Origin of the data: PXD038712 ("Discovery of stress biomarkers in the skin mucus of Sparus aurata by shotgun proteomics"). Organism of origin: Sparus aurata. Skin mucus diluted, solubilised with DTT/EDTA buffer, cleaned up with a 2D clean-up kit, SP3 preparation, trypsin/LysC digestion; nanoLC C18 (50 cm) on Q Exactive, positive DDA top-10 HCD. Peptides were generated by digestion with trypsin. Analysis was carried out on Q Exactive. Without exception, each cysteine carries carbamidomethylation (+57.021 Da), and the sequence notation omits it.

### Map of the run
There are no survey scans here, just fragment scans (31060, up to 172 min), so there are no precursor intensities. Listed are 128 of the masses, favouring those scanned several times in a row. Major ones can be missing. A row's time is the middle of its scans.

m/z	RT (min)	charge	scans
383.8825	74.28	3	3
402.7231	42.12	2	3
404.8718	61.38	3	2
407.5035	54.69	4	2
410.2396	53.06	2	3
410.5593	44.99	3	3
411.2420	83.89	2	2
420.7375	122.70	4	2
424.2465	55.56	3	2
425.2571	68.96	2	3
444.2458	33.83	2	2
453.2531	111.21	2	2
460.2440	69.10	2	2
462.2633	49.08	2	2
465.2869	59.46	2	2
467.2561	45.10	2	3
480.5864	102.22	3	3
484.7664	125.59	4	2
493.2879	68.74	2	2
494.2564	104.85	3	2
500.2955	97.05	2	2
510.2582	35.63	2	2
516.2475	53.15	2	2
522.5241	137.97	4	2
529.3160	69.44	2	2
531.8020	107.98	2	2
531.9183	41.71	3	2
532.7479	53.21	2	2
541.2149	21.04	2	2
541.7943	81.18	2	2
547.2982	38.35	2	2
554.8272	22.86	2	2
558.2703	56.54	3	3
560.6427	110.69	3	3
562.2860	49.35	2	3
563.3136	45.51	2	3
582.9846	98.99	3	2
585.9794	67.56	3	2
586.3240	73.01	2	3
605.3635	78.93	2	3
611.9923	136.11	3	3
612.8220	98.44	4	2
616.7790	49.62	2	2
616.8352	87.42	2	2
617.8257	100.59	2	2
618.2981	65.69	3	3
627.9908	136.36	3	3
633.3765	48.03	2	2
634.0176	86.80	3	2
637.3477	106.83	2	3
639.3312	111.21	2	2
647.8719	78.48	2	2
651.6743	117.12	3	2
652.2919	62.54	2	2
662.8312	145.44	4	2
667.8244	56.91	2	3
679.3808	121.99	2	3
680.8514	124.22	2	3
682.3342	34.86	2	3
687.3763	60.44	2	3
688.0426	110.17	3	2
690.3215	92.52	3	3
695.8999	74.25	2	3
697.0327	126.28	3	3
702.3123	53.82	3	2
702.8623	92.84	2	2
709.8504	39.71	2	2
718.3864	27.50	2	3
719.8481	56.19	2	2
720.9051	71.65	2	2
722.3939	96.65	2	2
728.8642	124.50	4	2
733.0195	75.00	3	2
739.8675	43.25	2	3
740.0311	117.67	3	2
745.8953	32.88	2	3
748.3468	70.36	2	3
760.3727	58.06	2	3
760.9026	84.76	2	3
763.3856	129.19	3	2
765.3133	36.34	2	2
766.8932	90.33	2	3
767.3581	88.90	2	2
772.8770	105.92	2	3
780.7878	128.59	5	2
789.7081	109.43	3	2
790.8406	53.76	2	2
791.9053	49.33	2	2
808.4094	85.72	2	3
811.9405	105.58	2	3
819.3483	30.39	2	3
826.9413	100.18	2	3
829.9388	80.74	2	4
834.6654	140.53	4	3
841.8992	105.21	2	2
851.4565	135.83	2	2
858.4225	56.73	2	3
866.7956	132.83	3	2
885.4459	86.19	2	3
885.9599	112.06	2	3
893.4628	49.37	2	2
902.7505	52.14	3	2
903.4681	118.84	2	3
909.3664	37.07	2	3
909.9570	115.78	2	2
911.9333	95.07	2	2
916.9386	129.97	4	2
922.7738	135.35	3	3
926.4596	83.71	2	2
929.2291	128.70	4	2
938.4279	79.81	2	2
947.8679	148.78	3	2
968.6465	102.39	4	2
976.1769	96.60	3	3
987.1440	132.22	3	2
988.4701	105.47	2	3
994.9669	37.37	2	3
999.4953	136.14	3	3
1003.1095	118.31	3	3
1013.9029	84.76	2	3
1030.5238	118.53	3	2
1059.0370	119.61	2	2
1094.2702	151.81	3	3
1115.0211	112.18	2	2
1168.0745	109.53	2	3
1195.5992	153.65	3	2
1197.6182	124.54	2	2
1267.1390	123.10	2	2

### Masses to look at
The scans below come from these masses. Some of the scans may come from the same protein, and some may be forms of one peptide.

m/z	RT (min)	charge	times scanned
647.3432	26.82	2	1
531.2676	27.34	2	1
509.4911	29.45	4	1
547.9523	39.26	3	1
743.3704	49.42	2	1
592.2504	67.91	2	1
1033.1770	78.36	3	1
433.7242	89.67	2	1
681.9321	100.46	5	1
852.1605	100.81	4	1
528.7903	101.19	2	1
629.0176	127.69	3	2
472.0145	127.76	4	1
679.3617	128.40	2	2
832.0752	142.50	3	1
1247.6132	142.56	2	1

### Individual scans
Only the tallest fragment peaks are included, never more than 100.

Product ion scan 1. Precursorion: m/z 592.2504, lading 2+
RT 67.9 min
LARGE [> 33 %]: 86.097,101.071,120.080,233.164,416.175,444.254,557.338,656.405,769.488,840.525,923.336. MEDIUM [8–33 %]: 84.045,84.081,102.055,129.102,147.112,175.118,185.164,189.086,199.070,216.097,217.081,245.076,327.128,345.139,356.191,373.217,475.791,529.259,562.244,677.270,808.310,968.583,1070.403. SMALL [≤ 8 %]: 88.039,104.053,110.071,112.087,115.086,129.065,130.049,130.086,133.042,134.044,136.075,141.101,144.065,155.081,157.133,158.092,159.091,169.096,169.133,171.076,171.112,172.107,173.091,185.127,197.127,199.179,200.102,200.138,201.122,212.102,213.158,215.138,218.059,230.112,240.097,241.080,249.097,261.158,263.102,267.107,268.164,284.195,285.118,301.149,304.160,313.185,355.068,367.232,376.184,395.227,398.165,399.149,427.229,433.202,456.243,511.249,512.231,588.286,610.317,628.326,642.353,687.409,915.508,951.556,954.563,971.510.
Rank 1: LFDMDEEER (99%)
Fragment assignments: y1 at 175.118 | y2 at 304.160 | y3 at 433.202 | y4 at 562.244 | y5 at 677.270 | y6 at 808.310 | y7 at 923.336 | y8 at 1070.403 | b2 at 261.158 | b3 at 376.184 | y1-NH3 at 158.092 | y3-NH3 at 416.175 | a2 at 233.164 | E-H2O immonium at 84.045 | L/I immonium at 86.097 | D immonium at 88.039 | E immonium at 102.055 | M immonium at 104.053 | R-NH3 immonium at 112.087 | F immonium at 120.080
Likely also present: DTQALVLAPTR, charge 2, m/z 592.83; its peaks: b2 at 217.081 | b3 at 345.139 | y3 at 373.217 | y4 at 444.254 | b5 at 529.259 | y5 at 557.338 | b6 at 628.326 | y6 at 656.405 | y7 at 769.488 | y8 at 840.525 | y9 at 968.583

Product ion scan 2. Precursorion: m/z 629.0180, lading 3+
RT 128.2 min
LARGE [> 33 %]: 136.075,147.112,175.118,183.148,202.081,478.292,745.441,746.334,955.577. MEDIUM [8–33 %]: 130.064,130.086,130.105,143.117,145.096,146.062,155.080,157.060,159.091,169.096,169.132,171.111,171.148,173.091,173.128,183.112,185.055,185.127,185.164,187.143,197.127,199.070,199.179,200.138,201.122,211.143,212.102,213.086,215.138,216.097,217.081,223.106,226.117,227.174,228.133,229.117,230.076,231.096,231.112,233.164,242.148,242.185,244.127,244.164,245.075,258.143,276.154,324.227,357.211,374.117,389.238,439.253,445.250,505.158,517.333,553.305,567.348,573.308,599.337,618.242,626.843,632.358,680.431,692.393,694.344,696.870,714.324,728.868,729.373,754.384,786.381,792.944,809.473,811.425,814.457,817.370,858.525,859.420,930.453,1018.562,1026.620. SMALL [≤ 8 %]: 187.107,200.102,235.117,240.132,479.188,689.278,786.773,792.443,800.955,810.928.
Rank 1: LKDEEMLAPILDKLEK (99%)
Fragment assignments: y1 at 147.112 | y2 at 276.154 | y3 at 389.238 | y4 at 517.333 | y5 at 632.358 | y6 at 745.441 | y7 at 858.525 | y8 at 955.577 | y8++ at 478.292 | y9 at 1026.620 | b2 at 242.185 | b3 at 357.211 | b6 at 746.334 | b7 at 859.420 | b8 at 930.453 | y1-NH3 at 130.086 | y2-H2O at 258.143 | b4-NH3++ at 235.117 | int(PIL) at 324.227 | int(DEE) at 374.117 | int(PILD) at 439.253 | int(DEEM) at 505.158 | int(PILDK) at 567.348 | int(PILDKL) at 680.431

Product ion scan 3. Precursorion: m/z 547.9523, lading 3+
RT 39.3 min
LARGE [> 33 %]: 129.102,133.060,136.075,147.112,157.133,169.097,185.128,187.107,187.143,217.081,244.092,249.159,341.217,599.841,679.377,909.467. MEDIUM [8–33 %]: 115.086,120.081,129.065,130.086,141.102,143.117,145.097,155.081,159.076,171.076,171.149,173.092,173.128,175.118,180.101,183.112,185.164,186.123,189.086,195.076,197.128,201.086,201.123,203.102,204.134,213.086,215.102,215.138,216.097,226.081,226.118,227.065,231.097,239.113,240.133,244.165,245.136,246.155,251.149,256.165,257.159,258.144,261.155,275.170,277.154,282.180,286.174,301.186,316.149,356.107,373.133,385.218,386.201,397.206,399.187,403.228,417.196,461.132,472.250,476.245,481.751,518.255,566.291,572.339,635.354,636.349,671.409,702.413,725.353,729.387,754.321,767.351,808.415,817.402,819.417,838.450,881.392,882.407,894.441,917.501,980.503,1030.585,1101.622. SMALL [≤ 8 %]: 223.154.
Rank 1: DQEAPALSQAELNKK (99%)
Fragment assignments: y1 at 147.112 | y6 at 702.413 | y8 at 917.501 | y9 at 1030.585 | y10 at 1101.622 | y11++ at 599.841 | y12++ at 635.354 | b2 at 244.092 | b3 at 373.133 | y1-H2O at 129.102 | y1-NH3 at 130.086 | b2-H2O at 226.081 | b2-NH3 at 227.065 | b3-NH3 at 356.107 | a2 at 216.097
Likely also present: LATELYQQK, charge 2, m/z 547.30; its peaks: b2 at 185.128 | y2 at 275.170 | b3 at 286.174 | y3 at 403.228 | y4 at 566.291 | y5 at 679.377 | y6 at 808.415 | b7 at 819.417 | y7 at 909.467 | y8 at 980.503

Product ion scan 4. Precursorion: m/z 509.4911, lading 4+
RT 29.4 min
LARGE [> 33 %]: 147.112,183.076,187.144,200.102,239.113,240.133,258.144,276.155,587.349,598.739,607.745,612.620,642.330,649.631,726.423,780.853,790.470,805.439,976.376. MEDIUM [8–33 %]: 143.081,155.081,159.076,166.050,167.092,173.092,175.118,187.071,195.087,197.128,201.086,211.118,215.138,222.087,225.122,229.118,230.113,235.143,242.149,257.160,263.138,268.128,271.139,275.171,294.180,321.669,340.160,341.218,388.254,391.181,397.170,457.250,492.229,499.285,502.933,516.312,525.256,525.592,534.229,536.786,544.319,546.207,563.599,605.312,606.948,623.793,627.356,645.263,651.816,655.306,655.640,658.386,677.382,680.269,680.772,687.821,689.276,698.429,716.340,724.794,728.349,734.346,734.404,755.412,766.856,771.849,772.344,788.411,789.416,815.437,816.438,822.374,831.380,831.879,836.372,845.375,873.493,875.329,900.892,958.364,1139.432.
Rank 1: THTAEECRNDYAAQLQK (90%)
Fragment assignments: y1 at 147.112 | y2 at 275.171 | y3 at 388.254 | y4 at 516.312 | y5 at 587.349 | y5++ at 294.180 | y6 at 658.386 | b2 at 239.113 | b3 at 340.160 | b10++ at 607.745 | b11++ at 689.276 | b12++ at 724.794 | y2-H2O at 257.160 | y2-NH3 at 258.144 | y4-NH3 at 499.285 | b10-H2O++ at 598.739 | b11-H2O++ at 680.269 | a2 at 211.118 | int(AAQ) at 271.139 | int(CRND) at 546.207 | b11-H2O++ M+1 at 680.772

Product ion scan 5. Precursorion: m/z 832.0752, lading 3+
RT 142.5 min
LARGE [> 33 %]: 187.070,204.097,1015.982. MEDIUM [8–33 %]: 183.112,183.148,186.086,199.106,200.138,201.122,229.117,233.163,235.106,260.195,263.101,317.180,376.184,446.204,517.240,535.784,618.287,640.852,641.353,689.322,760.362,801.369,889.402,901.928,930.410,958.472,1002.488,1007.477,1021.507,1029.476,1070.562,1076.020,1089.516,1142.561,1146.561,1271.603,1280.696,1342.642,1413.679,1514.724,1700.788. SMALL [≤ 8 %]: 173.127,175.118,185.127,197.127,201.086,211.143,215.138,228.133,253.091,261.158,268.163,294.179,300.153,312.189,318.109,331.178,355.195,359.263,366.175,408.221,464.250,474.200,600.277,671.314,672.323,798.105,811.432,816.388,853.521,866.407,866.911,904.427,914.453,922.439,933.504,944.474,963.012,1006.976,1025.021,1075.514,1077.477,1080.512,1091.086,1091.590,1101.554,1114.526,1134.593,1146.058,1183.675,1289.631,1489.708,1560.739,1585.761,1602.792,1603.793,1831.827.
Rank 1: AKMDATAAELVEERDTALDFLGQ (99%)
Fragment assignments: y2 at 204.097 | y3 at 317.180 | y4 at 464.250 | b2 at 200.138 | b3 at 331.178 | b4 at 446.204 | b5 at 517.240 | b6 at 618.287 | b7 at 689.322 | b8 at 760.362 | b9 at 889.402 | b10 at 1002.488 | b11 at 1101.554 | b16++ at 866.407 | b17++ at 901.928 | b18++ at 958.472 | b19++ at 1015.982 | b20++ at 1089.516 | b21++ at 1146.058 | y2-H2O at 186.086 | y2-NH3 at 187.070 | y3-NH3 at 300.153 | b2-NH3 at 183.112 | b6-H2O at 600.277 | b7-H2O at 671.314 | b19-H2O++ at 1006.976 | b19-NH3++ at 1007.477 | b20-H2O++ at 1080.512 | int(AL) at 185.127 | int(AE) at 201.086 | int(VE-CO) at 201.122 | int(VE) at 229.117 | int(FL-CO) at 233.163 | int(DF-CO) at 235.106 | int(FL) at 261.158 | int(DF) at 263.101 | int(MDA) at 318.109 | int(LDF) at 376.184 | b16++ M+1 at 866.911 | b21++ M+1 at 1146.561

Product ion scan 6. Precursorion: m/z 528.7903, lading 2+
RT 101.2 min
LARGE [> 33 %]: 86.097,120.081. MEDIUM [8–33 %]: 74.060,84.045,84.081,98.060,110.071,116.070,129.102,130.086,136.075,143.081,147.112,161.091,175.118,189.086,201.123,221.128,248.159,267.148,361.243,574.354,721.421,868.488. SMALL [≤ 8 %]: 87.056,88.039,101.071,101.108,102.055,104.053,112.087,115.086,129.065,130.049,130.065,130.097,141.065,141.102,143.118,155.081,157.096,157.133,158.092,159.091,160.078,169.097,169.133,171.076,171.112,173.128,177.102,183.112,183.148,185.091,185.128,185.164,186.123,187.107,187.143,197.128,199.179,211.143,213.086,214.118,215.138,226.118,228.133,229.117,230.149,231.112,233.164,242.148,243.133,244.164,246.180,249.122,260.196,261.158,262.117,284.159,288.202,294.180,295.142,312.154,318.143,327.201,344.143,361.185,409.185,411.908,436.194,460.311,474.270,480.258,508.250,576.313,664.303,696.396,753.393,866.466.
Rank 1: STFFNVLTK (99%)
Fragment assignments: y1 at 147.112 | y2 at 248.159 | y3 at 361.243 | y4 at 460.311 | y5 at 574.354 | y6 at 721.421 | y7 at 868.488 | b2 at 189.086 | y1-H2O at 129.102 | y1-NH3 at 130.086 | y2-H2O at 230.149 | b2-H2O at 171.076 | b3-H2O at 318.143 | a2 at 161.091 | int(NV-CO) at 186.123 | int(LT-CO) at 187.143 | int(LT-H2O) at 197.128 | int(NV) at 214.118 | int(LT) at 215.138 | int(TF-CO) at 221.128 | int(TF-H2O) at 231.112 | int(TF) at 249.122 | int(FN) at 262.117 | int(FF-CO) at 267.148 | int(FF) at 295.142 | int(NVL) at 327.201 | int(FNV) at 361.185 | int(FFN) at 409.185 | int(FNVL) at 474.270 | int(FFNV) at 508.250 | T immonium at 74.060 | K-NH3 immonium at 84.081 | L/I immonium at 86.097 | N immonium at 87.056 | K immonium at 101.108 | F immonium at 120.081

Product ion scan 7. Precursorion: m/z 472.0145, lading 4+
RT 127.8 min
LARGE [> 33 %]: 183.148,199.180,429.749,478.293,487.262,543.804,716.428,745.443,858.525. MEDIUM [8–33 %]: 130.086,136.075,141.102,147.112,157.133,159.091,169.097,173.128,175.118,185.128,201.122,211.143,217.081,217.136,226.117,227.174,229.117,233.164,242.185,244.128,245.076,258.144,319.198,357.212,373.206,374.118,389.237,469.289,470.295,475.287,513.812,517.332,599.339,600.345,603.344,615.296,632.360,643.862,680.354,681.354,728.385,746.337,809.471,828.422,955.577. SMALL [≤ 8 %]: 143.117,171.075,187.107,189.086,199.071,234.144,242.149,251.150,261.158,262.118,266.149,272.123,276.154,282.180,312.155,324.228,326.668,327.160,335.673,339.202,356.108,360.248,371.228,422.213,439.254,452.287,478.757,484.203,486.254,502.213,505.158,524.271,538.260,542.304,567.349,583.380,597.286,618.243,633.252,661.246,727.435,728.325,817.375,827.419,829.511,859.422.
The same neutral mass as scan 2, at another charge and at about the same time. Recurring here: scan 2's y2, y3, y4, y5, y6, y7, y8 and y8++.
Rank 1: LKDEEMLAPILDKLEK (99%)
Fragment assignments: y1 at 147.112 | y2 at 276.154 | y3 at 389.237 | y4 at 517.332 | y5 at 632.360 | y6 at 745.443 | y7 at 858.525 | y8 at 955.577 | y8++ at 478.293 | y8+++ at 319.198 | y9++ at 513.812 | b2 at 242.185 | b3 at 357.212 | b4 at 486.254 | b5 at 615.296 | b6 at 746.337 | b7 at 859.422 | y1-NH3 at 130.086 | y2-H2O at 258.144 | y3-H2O at 371.228 | y6-H2O at 727.435 | y8-H2O++ at 469.289 | b3-H2O at 339.202 | b5-H2O at 597.286 | b6-H2O at 728.325 | int(LAP) at 282.180 | int(PIL) at 324.228 | int(DEE-H2O) at 356.108 | int(DEE) at 374.118 | int(PILD) at 439.254 | int(ILDK) at 470.295 | int(KDEE) at 502.213 | int(DEEM) at 505.158 | int(PILDK) at 567.349

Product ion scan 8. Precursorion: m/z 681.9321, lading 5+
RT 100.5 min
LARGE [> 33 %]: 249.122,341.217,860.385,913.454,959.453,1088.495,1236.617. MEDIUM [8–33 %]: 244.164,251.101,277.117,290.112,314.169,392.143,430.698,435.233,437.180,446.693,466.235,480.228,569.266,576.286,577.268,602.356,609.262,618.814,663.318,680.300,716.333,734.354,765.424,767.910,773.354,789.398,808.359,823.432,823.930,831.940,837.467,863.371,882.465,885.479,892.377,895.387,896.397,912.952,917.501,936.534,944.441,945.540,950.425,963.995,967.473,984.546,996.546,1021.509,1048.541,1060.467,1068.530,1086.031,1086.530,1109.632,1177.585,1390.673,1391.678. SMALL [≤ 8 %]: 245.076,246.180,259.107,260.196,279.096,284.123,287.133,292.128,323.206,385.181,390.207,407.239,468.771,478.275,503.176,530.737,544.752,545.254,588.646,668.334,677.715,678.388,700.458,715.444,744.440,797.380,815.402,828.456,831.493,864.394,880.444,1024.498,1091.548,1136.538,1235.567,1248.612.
Rank 1: SGFERPADVEFEDYTQGIKPATSDSSLHPPK (99%)
Fragment assignments: y2 at 244.164 | y3 at 341.217 | y4 at 478.275 | y6 at 678.388 | y7 at 765.424 | y8 at 880.444 | y9 at 967.473 | y10 at 1068.530 | y12 at 1236.617 | y12++ at 618.814 | y15++ at 767.910 | y16++ at 831.940 | y17++ at 882.465 | y17+++ at 588.646 | y18++ at 963.995 | y19++ at 1021.509 | y20++ at 1086.031 | b3 at 292.128 | b5 at 577.268 | b8 at 860.385 | b8++ at 430.698 | b9 at 959.453 | b9++ at 480.228 | b10 at 1088.495 | b10++ at 544.752 | b11 at 1235.567 | y3-H2O at 323.206 | y16-NH3++ at 823.432 | b15-H2O++ at 863.371 | int(PAD) at 284.123 | int(TQG) at 287.133 | int(FED) at 392.143 | int(SLHP) at 435.233 | b10++ M+1 at 545.254 | y16-NH3++ M+1 at 823.930 | y20++ M+1 at 1086.530
Likely also present: KGFIGPGIDVPAPDMSTGER, charge 3, m/z 682.01; its peaks: y6 at 680.300 | b9 at 885.479 | y8 at 892.377 | b10 at 984.546 | y10 at 1060.467

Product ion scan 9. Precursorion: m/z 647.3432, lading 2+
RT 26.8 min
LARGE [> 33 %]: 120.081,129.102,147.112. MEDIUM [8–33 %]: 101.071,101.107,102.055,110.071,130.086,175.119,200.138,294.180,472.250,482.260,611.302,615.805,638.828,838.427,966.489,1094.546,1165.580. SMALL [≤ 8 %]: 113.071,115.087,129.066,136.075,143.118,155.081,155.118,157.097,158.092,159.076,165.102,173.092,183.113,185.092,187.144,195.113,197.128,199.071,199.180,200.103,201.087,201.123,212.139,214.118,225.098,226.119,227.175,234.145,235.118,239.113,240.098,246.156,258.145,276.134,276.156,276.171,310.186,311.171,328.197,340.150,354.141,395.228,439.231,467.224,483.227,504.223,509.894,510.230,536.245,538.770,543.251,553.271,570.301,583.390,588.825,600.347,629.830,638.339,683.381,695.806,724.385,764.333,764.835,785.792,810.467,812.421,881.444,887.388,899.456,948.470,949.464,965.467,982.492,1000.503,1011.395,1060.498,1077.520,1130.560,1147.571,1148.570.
Rank 1: KAQQNLESTFK (99%)
Fragment assignments: y1 at 147.112 | y2 at 294.180 | y3 at 395.228 | y4 at 482.260 | y5 at 611.302 | y6 at 724.385 | y7 at 838.427 | y8 at 966.489 | y9 at 1094.546 | y10 at 1165.580 | b2 at 200.138 | b3 at 328.197 | b5 at 570.301 | b6 at 683.381 | b7 at 812.421 | b8 at 899.456 | b9 at 1000.503 | b10 at 1147.571 | y1-H2O at 129.102 | y1-NH3 at 130.086 | y2-H2O at 276.171 | y8-H2O at 948.470 | y8-NH3 at 949.464 | y9-NH3 at 1077.520 | y9-H2O++ at 538.770 | b2-NH3 at 183.113 | b3-H2O at 310.186 | b3-NH3 at 311.171 | b4-NH3 at 439.231 | b5-NH3 at 553.271 | b8-H2O at 881.444 | b9-H2O at 982.492 | a1 at 101.107 | parent-H2O++ at 638.339 | parent-NH3++ at 638.828 | int(AQ) at 200.103 | Q immonium at 101.071 | E immonium at 102.055 | F immonium at 120.081 | b10 M+1 at 1148.570

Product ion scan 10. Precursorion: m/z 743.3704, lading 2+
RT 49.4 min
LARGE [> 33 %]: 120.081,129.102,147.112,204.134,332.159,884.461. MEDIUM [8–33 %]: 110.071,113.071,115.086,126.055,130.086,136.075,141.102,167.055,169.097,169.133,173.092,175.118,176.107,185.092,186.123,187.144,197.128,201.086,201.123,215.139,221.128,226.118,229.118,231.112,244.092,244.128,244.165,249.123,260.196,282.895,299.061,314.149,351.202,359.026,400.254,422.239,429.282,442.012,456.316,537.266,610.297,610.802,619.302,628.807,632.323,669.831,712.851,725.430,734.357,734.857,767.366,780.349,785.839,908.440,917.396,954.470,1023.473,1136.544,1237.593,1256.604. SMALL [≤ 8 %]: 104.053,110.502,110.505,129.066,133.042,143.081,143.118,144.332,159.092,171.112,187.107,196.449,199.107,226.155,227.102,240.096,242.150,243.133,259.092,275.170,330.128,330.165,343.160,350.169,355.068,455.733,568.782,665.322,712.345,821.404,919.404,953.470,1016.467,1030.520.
Rank 1: FTTLDKDQDAFGK (90%)
Fragment assignments: y1 at 147.112 | y2 at 204.134 | y3 at 351.202 | y4 at 422.239 | y5 at 537.266 | y6 at 665.322 | y7 at 780.349 | y8 at 908.440 | y9 at 1023.473 | y10 at 1136.544 | y10++ at 568.782 | y11 at 1237.593 | y11++ at 619.302 | y12++ at 669.831 | b2 at 249.123 | b3 at 350.169 | b7 at 821.404 | y1-H2O at 129.102 | y1-NH3 at 130.086 | y2-H2O at 186.123 | y2-NH3 at 187.107 | y11-H2O++ at 610.297 | b2-H2O at 231.112 | b3-H2O at 332.159 | a2 at 221.128 | parent-H2O++ at 734.357 | parent-NH3++ at 734.857 | int(TLD) at 330.165 | F immonium at 120.081 | y11-H2O++ M+1 at 610.802

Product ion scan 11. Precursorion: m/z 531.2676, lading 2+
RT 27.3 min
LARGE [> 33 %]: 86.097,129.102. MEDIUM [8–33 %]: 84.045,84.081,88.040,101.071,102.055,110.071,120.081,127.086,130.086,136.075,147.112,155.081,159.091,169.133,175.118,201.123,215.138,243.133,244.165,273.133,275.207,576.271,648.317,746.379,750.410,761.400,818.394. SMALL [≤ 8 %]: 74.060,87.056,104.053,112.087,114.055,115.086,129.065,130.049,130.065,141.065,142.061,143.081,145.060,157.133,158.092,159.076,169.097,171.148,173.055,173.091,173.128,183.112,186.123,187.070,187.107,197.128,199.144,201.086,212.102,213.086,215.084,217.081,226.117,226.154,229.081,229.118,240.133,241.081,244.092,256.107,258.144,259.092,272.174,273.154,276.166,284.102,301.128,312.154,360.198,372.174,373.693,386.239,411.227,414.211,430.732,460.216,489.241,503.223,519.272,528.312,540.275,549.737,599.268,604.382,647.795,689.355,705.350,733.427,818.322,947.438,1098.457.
Rank 1: NWIEDEKK (99%)
Fragment assignments: y1 at 147.112 | y2 at 275.207 | y4 at 519.272 | y5 at 648.317 | y6 at 761.400 | b2 at 301.128 | b3 at 414.211 | y1-H2O at 129.102 | y1-NH3 at 130.086 | y3-H2O at 386.239 | b2-NH3 at 284.102 | a1 at 87.056 | a2 at 273.133 | E-H2O immonium at 84.045 | K-NH3 immonium at 84.081 | L/I immonium at 86.097 | D immonium at 88.040 | E immonium at 102.055 | W immonium at 159.091

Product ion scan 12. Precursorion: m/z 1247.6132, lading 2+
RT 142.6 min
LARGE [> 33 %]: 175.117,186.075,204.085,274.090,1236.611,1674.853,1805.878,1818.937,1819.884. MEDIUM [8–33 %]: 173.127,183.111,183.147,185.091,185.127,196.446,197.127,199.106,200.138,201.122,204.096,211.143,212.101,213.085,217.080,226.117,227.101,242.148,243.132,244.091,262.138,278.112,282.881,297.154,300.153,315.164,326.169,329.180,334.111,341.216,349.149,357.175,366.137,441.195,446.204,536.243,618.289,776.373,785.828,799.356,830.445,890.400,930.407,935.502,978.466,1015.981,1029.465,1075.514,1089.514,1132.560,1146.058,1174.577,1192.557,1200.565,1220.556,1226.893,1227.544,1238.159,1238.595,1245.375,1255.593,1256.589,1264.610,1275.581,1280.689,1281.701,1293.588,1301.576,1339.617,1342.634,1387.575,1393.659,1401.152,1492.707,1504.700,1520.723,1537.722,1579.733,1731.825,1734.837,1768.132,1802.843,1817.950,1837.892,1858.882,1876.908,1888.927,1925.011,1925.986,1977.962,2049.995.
Same neutral mass as scan 5, in a different charge state and at about the same time. Shared peaks include scan 5's b2, b4, b6, b19++, b20++, b21++ and y2.
Rank 1: AKMDATAAELVEERDTALDFLGQ (98%)
Fragment assignments: y2 at 204.096 | y11 at 1264.610 | y12 at 1393.659 | y13 at 1492.707 | y15 at 1734.837 | y16 at 1805.878 | y17 at 1876.908 | y18 at 1977.962 | b2 at 200.138 | b4 at 446.204 | b6 at 618.289 | b16 at 1731.825 | b17 at 1802.843 | b19++ at 1015.981 | b20++ at 1089.514 | b21++ at 1146.058 | b22++ at 1174.577 | y3-NH3 at 300.153 | y17-H2O at 1858.882 | b2-NH3 at 183.111 | parent-H2O++ at 1238.595 | int(ATAA) at 315.164

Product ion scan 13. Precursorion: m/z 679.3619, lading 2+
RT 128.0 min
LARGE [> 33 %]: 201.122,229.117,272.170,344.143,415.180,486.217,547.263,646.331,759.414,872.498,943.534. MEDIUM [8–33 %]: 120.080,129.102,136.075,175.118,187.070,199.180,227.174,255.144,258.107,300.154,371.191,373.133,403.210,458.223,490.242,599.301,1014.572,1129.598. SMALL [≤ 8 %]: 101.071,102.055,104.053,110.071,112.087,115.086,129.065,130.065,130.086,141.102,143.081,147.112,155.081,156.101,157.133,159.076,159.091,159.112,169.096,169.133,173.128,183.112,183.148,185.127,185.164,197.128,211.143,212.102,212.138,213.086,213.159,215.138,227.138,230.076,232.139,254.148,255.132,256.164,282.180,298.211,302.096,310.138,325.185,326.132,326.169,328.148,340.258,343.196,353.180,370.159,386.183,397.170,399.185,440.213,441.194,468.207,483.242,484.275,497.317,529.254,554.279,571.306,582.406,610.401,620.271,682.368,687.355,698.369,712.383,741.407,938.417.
Rank 1: DIDAAILVGSMPR (70%) / DLDAAILVGSMPR (30%)
The I/L forms fit the peaks equally well.
Fragment assignments under the best match: y1 at 175.118 | y2 at 272.170 | y3 at 403.210 | y4 at 490.242 | y5 at 547.263 | y6 at 646.331 | y7 at 759.414 | y8 at 872.498 | y9 at 943.534 | y10 at 1014.572 | y11 at 1129.598 | b2 at 229.117 | b3 at 344.143 | b4 at 415.180 | b5 at 486.217 | b6 at 599.301 | b7 at 712.383 | y2-NH3 at 255.144 | y3-NH3 at 386.183 | y5-H2O at 529.254 | y7-H2O at 741.407 | b3-H2O at 326.132 | b4-H2O at 397.170 | b5-H2O at 468.207 | a2 at 201.122 | a5 at 458.223 | a6 at 571.306 | int(AA-CO) at 115.086 | int(AA) at 143.081 | int(AI-CO) at 157.133 | int(DA-CO) at 159.076 | int(AI) at 185.127 | int(LV-CO) at 185.164 | int(DA) at 187.070 | int(IL-CO) at 199.180 | int(LV) at 213.159 | int(IL) at 227.174 | int(AAI) at 256.164 | int(DAA) at 258.107 | int(AIL) at 298.211 | int(IDA) at 300.154 | int(IDAA) at 371.191 | M immonium at 104.053 | R-NH3 immonium at 112.087

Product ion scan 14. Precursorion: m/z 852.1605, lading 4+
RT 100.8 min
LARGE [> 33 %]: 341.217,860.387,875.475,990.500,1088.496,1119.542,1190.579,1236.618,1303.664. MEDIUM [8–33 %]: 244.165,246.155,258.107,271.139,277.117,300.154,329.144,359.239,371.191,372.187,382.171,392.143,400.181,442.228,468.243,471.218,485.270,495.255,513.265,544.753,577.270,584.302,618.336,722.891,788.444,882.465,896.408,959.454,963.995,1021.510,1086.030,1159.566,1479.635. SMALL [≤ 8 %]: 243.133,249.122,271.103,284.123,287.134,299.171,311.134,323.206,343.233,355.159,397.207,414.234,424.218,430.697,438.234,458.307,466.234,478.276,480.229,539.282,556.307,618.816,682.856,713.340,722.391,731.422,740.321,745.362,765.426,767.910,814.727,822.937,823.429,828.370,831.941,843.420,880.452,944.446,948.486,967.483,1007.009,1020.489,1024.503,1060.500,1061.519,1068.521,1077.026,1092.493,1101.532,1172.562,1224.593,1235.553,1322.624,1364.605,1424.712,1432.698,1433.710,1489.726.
The same neutral mass as scan 8, at another charge and at about the same time. The peaks in common include that scan's y12, y12++, y15++, y16++, y17++, y18++, y19++ and y20++.
Rank 1: SGFERPADVEFEDYTQGIKPATSDSSLHPPK (99%)
Fragment assignments: y2 at 244.165 | y3 at 341.217 | y4 at 478.276 | y7 at 765.426 | y8 at 880.452 | y9 at 967.483 | y10 at 1068.521 | y12 at 1236.618 | y12++ at 618.816 | y13++ at 682.856 | y15++ at 767.910 | y16++ at 831.941 | y17++ at 882.465 | y18++ at 963.995 | y19++ at 1021.510 | y20++ at 1086.030 | y21++ at 1159.566 | b5 at 577.270 | b7 at 745.362 | b8 at 860.387 | b8++ at 430.697 | b9 at 959.454 | b9++ at 480.229 | b10 at 1088.496 | b10++ at 544.753 | b12 at 1364.605 | b13 at 1479.635 | b13++ at 740.321 | y3-H2O at 323.206 | y16-H2O++ at 822.937 | y16-NH3++ at 823.429 | y20-H2O++ at 1077.026 | y24-NH3++ at 1322.624 | a10 at 1060.500 | int(PAD) at 284.123 | int(TQG) at 287.134 | int(QGI) at 299.171 | int(FED) at 392.143
Likely also present: AAAGELAEDSGLCVLAR, charge 2, m/z 851.93; its peaks: y2 at 246.155 | b4 at 271.139 | y3 at 359.239 | b5 at 400.181 | y4 at 458.307 | b6 at 513.265 | b7 at 584.302 | y5 at 618.336 | b8 at 713.340 | y6 at 731.422 | y7 at 788.444 | b9 at 828.370 | y8 at 875.475 | y9 at 990.500 | y10 at 1119.542 | y11 at 1190.579 | y12 at 1303.664 | y13 at 1432.698 | y14 at 1489.726

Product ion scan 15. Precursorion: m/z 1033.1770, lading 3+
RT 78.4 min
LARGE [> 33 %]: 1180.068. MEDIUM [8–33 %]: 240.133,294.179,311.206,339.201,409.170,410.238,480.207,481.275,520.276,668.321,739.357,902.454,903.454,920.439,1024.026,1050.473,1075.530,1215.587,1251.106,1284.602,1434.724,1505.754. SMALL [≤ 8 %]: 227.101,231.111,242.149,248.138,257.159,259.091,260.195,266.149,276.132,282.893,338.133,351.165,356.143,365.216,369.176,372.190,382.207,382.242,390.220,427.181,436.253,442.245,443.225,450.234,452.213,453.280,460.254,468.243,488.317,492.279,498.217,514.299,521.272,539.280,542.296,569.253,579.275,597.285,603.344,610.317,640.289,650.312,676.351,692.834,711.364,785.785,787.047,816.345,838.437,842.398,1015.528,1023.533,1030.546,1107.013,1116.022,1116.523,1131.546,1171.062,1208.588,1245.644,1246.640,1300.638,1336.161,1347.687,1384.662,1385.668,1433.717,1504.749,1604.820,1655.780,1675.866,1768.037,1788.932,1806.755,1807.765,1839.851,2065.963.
Rank 1: EEPAAVAAPPVPEPSPSSPPDQRDETADLK (90%)
Fragment assignments: y2 at 260.195 | y6 at 676.351 | y9 at 1075.530 | y12 at 1384.662 | y12++ at 692.834 | y15 at 1655.780 | y17 at 1839.851 | y17++ at 920.439 | y19 at 2065.963 | y21++ at 1131.546 | y22++ at 1180.068 | y23++ at 1215.587 | y24++ at 1251.106 | y25++ at 1300.638 | y26++ at 1336.161 | b2 at 259.091 | b3 at 356.143 | b4 at 427.181 | b5 at 498.217 | b6 at 597.285 | b7 at 668.321 | b8 at 739.357 | y22-H2O++ at 1171.062 | b3-H2O at 338.133 | b4-H2O at 409.170 | b5-H2O at 480.207 | b6-H2O at 579.275 | b7-H2O at 650.312 | a8 at 711.364 | int(EP) at 227.101 | int(PAA) at 240.133 | int(AAV) at 242.149 | int(APP) at 266.149 | int(PPV) at 294.179 | int(PAAV) at 339.201 | int(APPV) at 365.216 | int(EPAA) at 369.176 | int(PAAVA) at 410.238 | int(PAAVAA) at 481.275 | int(PPVPE) at 520.276 | y12 M+1 at 1385.668
Likely also present: QFLAVASTSQKPSDDVLTR, charge 2, m/z 1032.04; its peaks: b2 at 276.132 | b4 at 460.254 | y4 at 488.317 | y5 at 603.344 | y8 at 902.454 | y9 at 1030.546 | y11 at 1245.644 | y13 at 1433.717 | y14 at 1504.749

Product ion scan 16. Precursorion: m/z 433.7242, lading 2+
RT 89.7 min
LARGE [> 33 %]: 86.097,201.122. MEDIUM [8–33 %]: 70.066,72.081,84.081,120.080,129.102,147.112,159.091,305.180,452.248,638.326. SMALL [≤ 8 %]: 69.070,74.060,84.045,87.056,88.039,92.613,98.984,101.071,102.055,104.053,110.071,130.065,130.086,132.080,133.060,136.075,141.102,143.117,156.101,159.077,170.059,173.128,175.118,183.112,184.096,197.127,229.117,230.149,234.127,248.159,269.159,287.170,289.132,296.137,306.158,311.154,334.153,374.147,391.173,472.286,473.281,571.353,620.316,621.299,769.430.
Rank 1: DIWFGTK (99%)
Fragment assignments: y1 at 147.112 | y2 at 248.159 | y3 at 305.180 | y4 at 452.248 | y5 at 638.326 | b2 at 229.117 | y1-H2O at 129.102 | y1-NH3 at 130.086 | y2-H2O at 230.149 | y3-H2O at 287.170 | y5-H2O at 620.316 | y5-NH3 at 621.299 | y5-NH3++ at 311.154 | a1 at 88.039 | a2 at 201.122 | int(GT) at 159.077 | int(WF-CO) at 306.158 | int(WF) at 334.153 | int(WFG) at 391.173 | T immonium at 74.060 | K-NH3 immonium at 84.081 | L/I immonium at 86.097 | F immonium at 120.080 | W immonium at 159.091

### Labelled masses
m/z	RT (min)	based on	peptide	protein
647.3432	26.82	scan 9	KAQQNLESTFK	TRIP10
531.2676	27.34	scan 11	NWIEDEKK	Obg-like ATPase 1 (A0A671YQK5)
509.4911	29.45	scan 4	THTAEECRNDYAAQLQK	TRIP10
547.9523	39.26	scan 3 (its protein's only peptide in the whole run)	DQEAPALSQAELNKK	DHX16 (rests on one peptide)
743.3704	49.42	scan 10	FTTLDKDQDAFGK	a variant or close relative of Microfibril-associated glycoprotein 4-like (A0A671WQ34)
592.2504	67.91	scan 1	LFDMDEEER	Obg-like ATPase 1 (A0A671YQK5)
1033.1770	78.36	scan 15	EEPAAVAAPPVPEPSPSSPPDQRDETADLK	JPT2
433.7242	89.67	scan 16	DIWFGTK	MDH1
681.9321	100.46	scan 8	SGFERPADVEFEDYTQGIKPATSDSSLHPPK	TRIP10
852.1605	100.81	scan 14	SGFERPADVEFEDYTQGIKPATSDSSLHPPK	TRIP10
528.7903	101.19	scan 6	STFFNVLTK	Obg-like ATPase 1 (A0A671YQK5)
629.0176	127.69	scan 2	LKDEEMLAPILDKLEK	Obg-like ATPase 1 (A0A671YQK5)
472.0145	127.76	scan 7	LKDEEMLAPILDKLEK	Obg-like ATPase 1 (A0A671YQK5)
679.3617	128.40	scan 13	DIDAAILVGSMPR (I or L uncertain)	MDH1
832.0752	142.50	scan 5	AKMDATAAELVEERDTALDFLGQ	MDH1
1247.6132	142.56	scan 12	AKMDATAAELVEERDTALDFLGQ	MDH1

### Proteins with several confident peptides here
- Scans 1, 2, 6, 7 and 11: 4 peptides of Obg-like ATPase 1 (LOC115597645, A0A671YQK5). These scans cover residues 35-43, 153-168, 190-197 and 270-278 of its 396 residues.
- Scans 4, 8, 9 and 14: 3 peptides of Thyroid hormone receptor interactor 10 (TRIP10, A0A671U1B5). These scans cover residues 121-131, 179-195 and 273-303 of its 514 residues.
- Scans 5, 12, 13 and 16: 3 peptides of Malate dehydrogenase (MDH1, A0A671TE49). These scans cover residues 98-110, 274-280 and 329-351 of its 351 residues.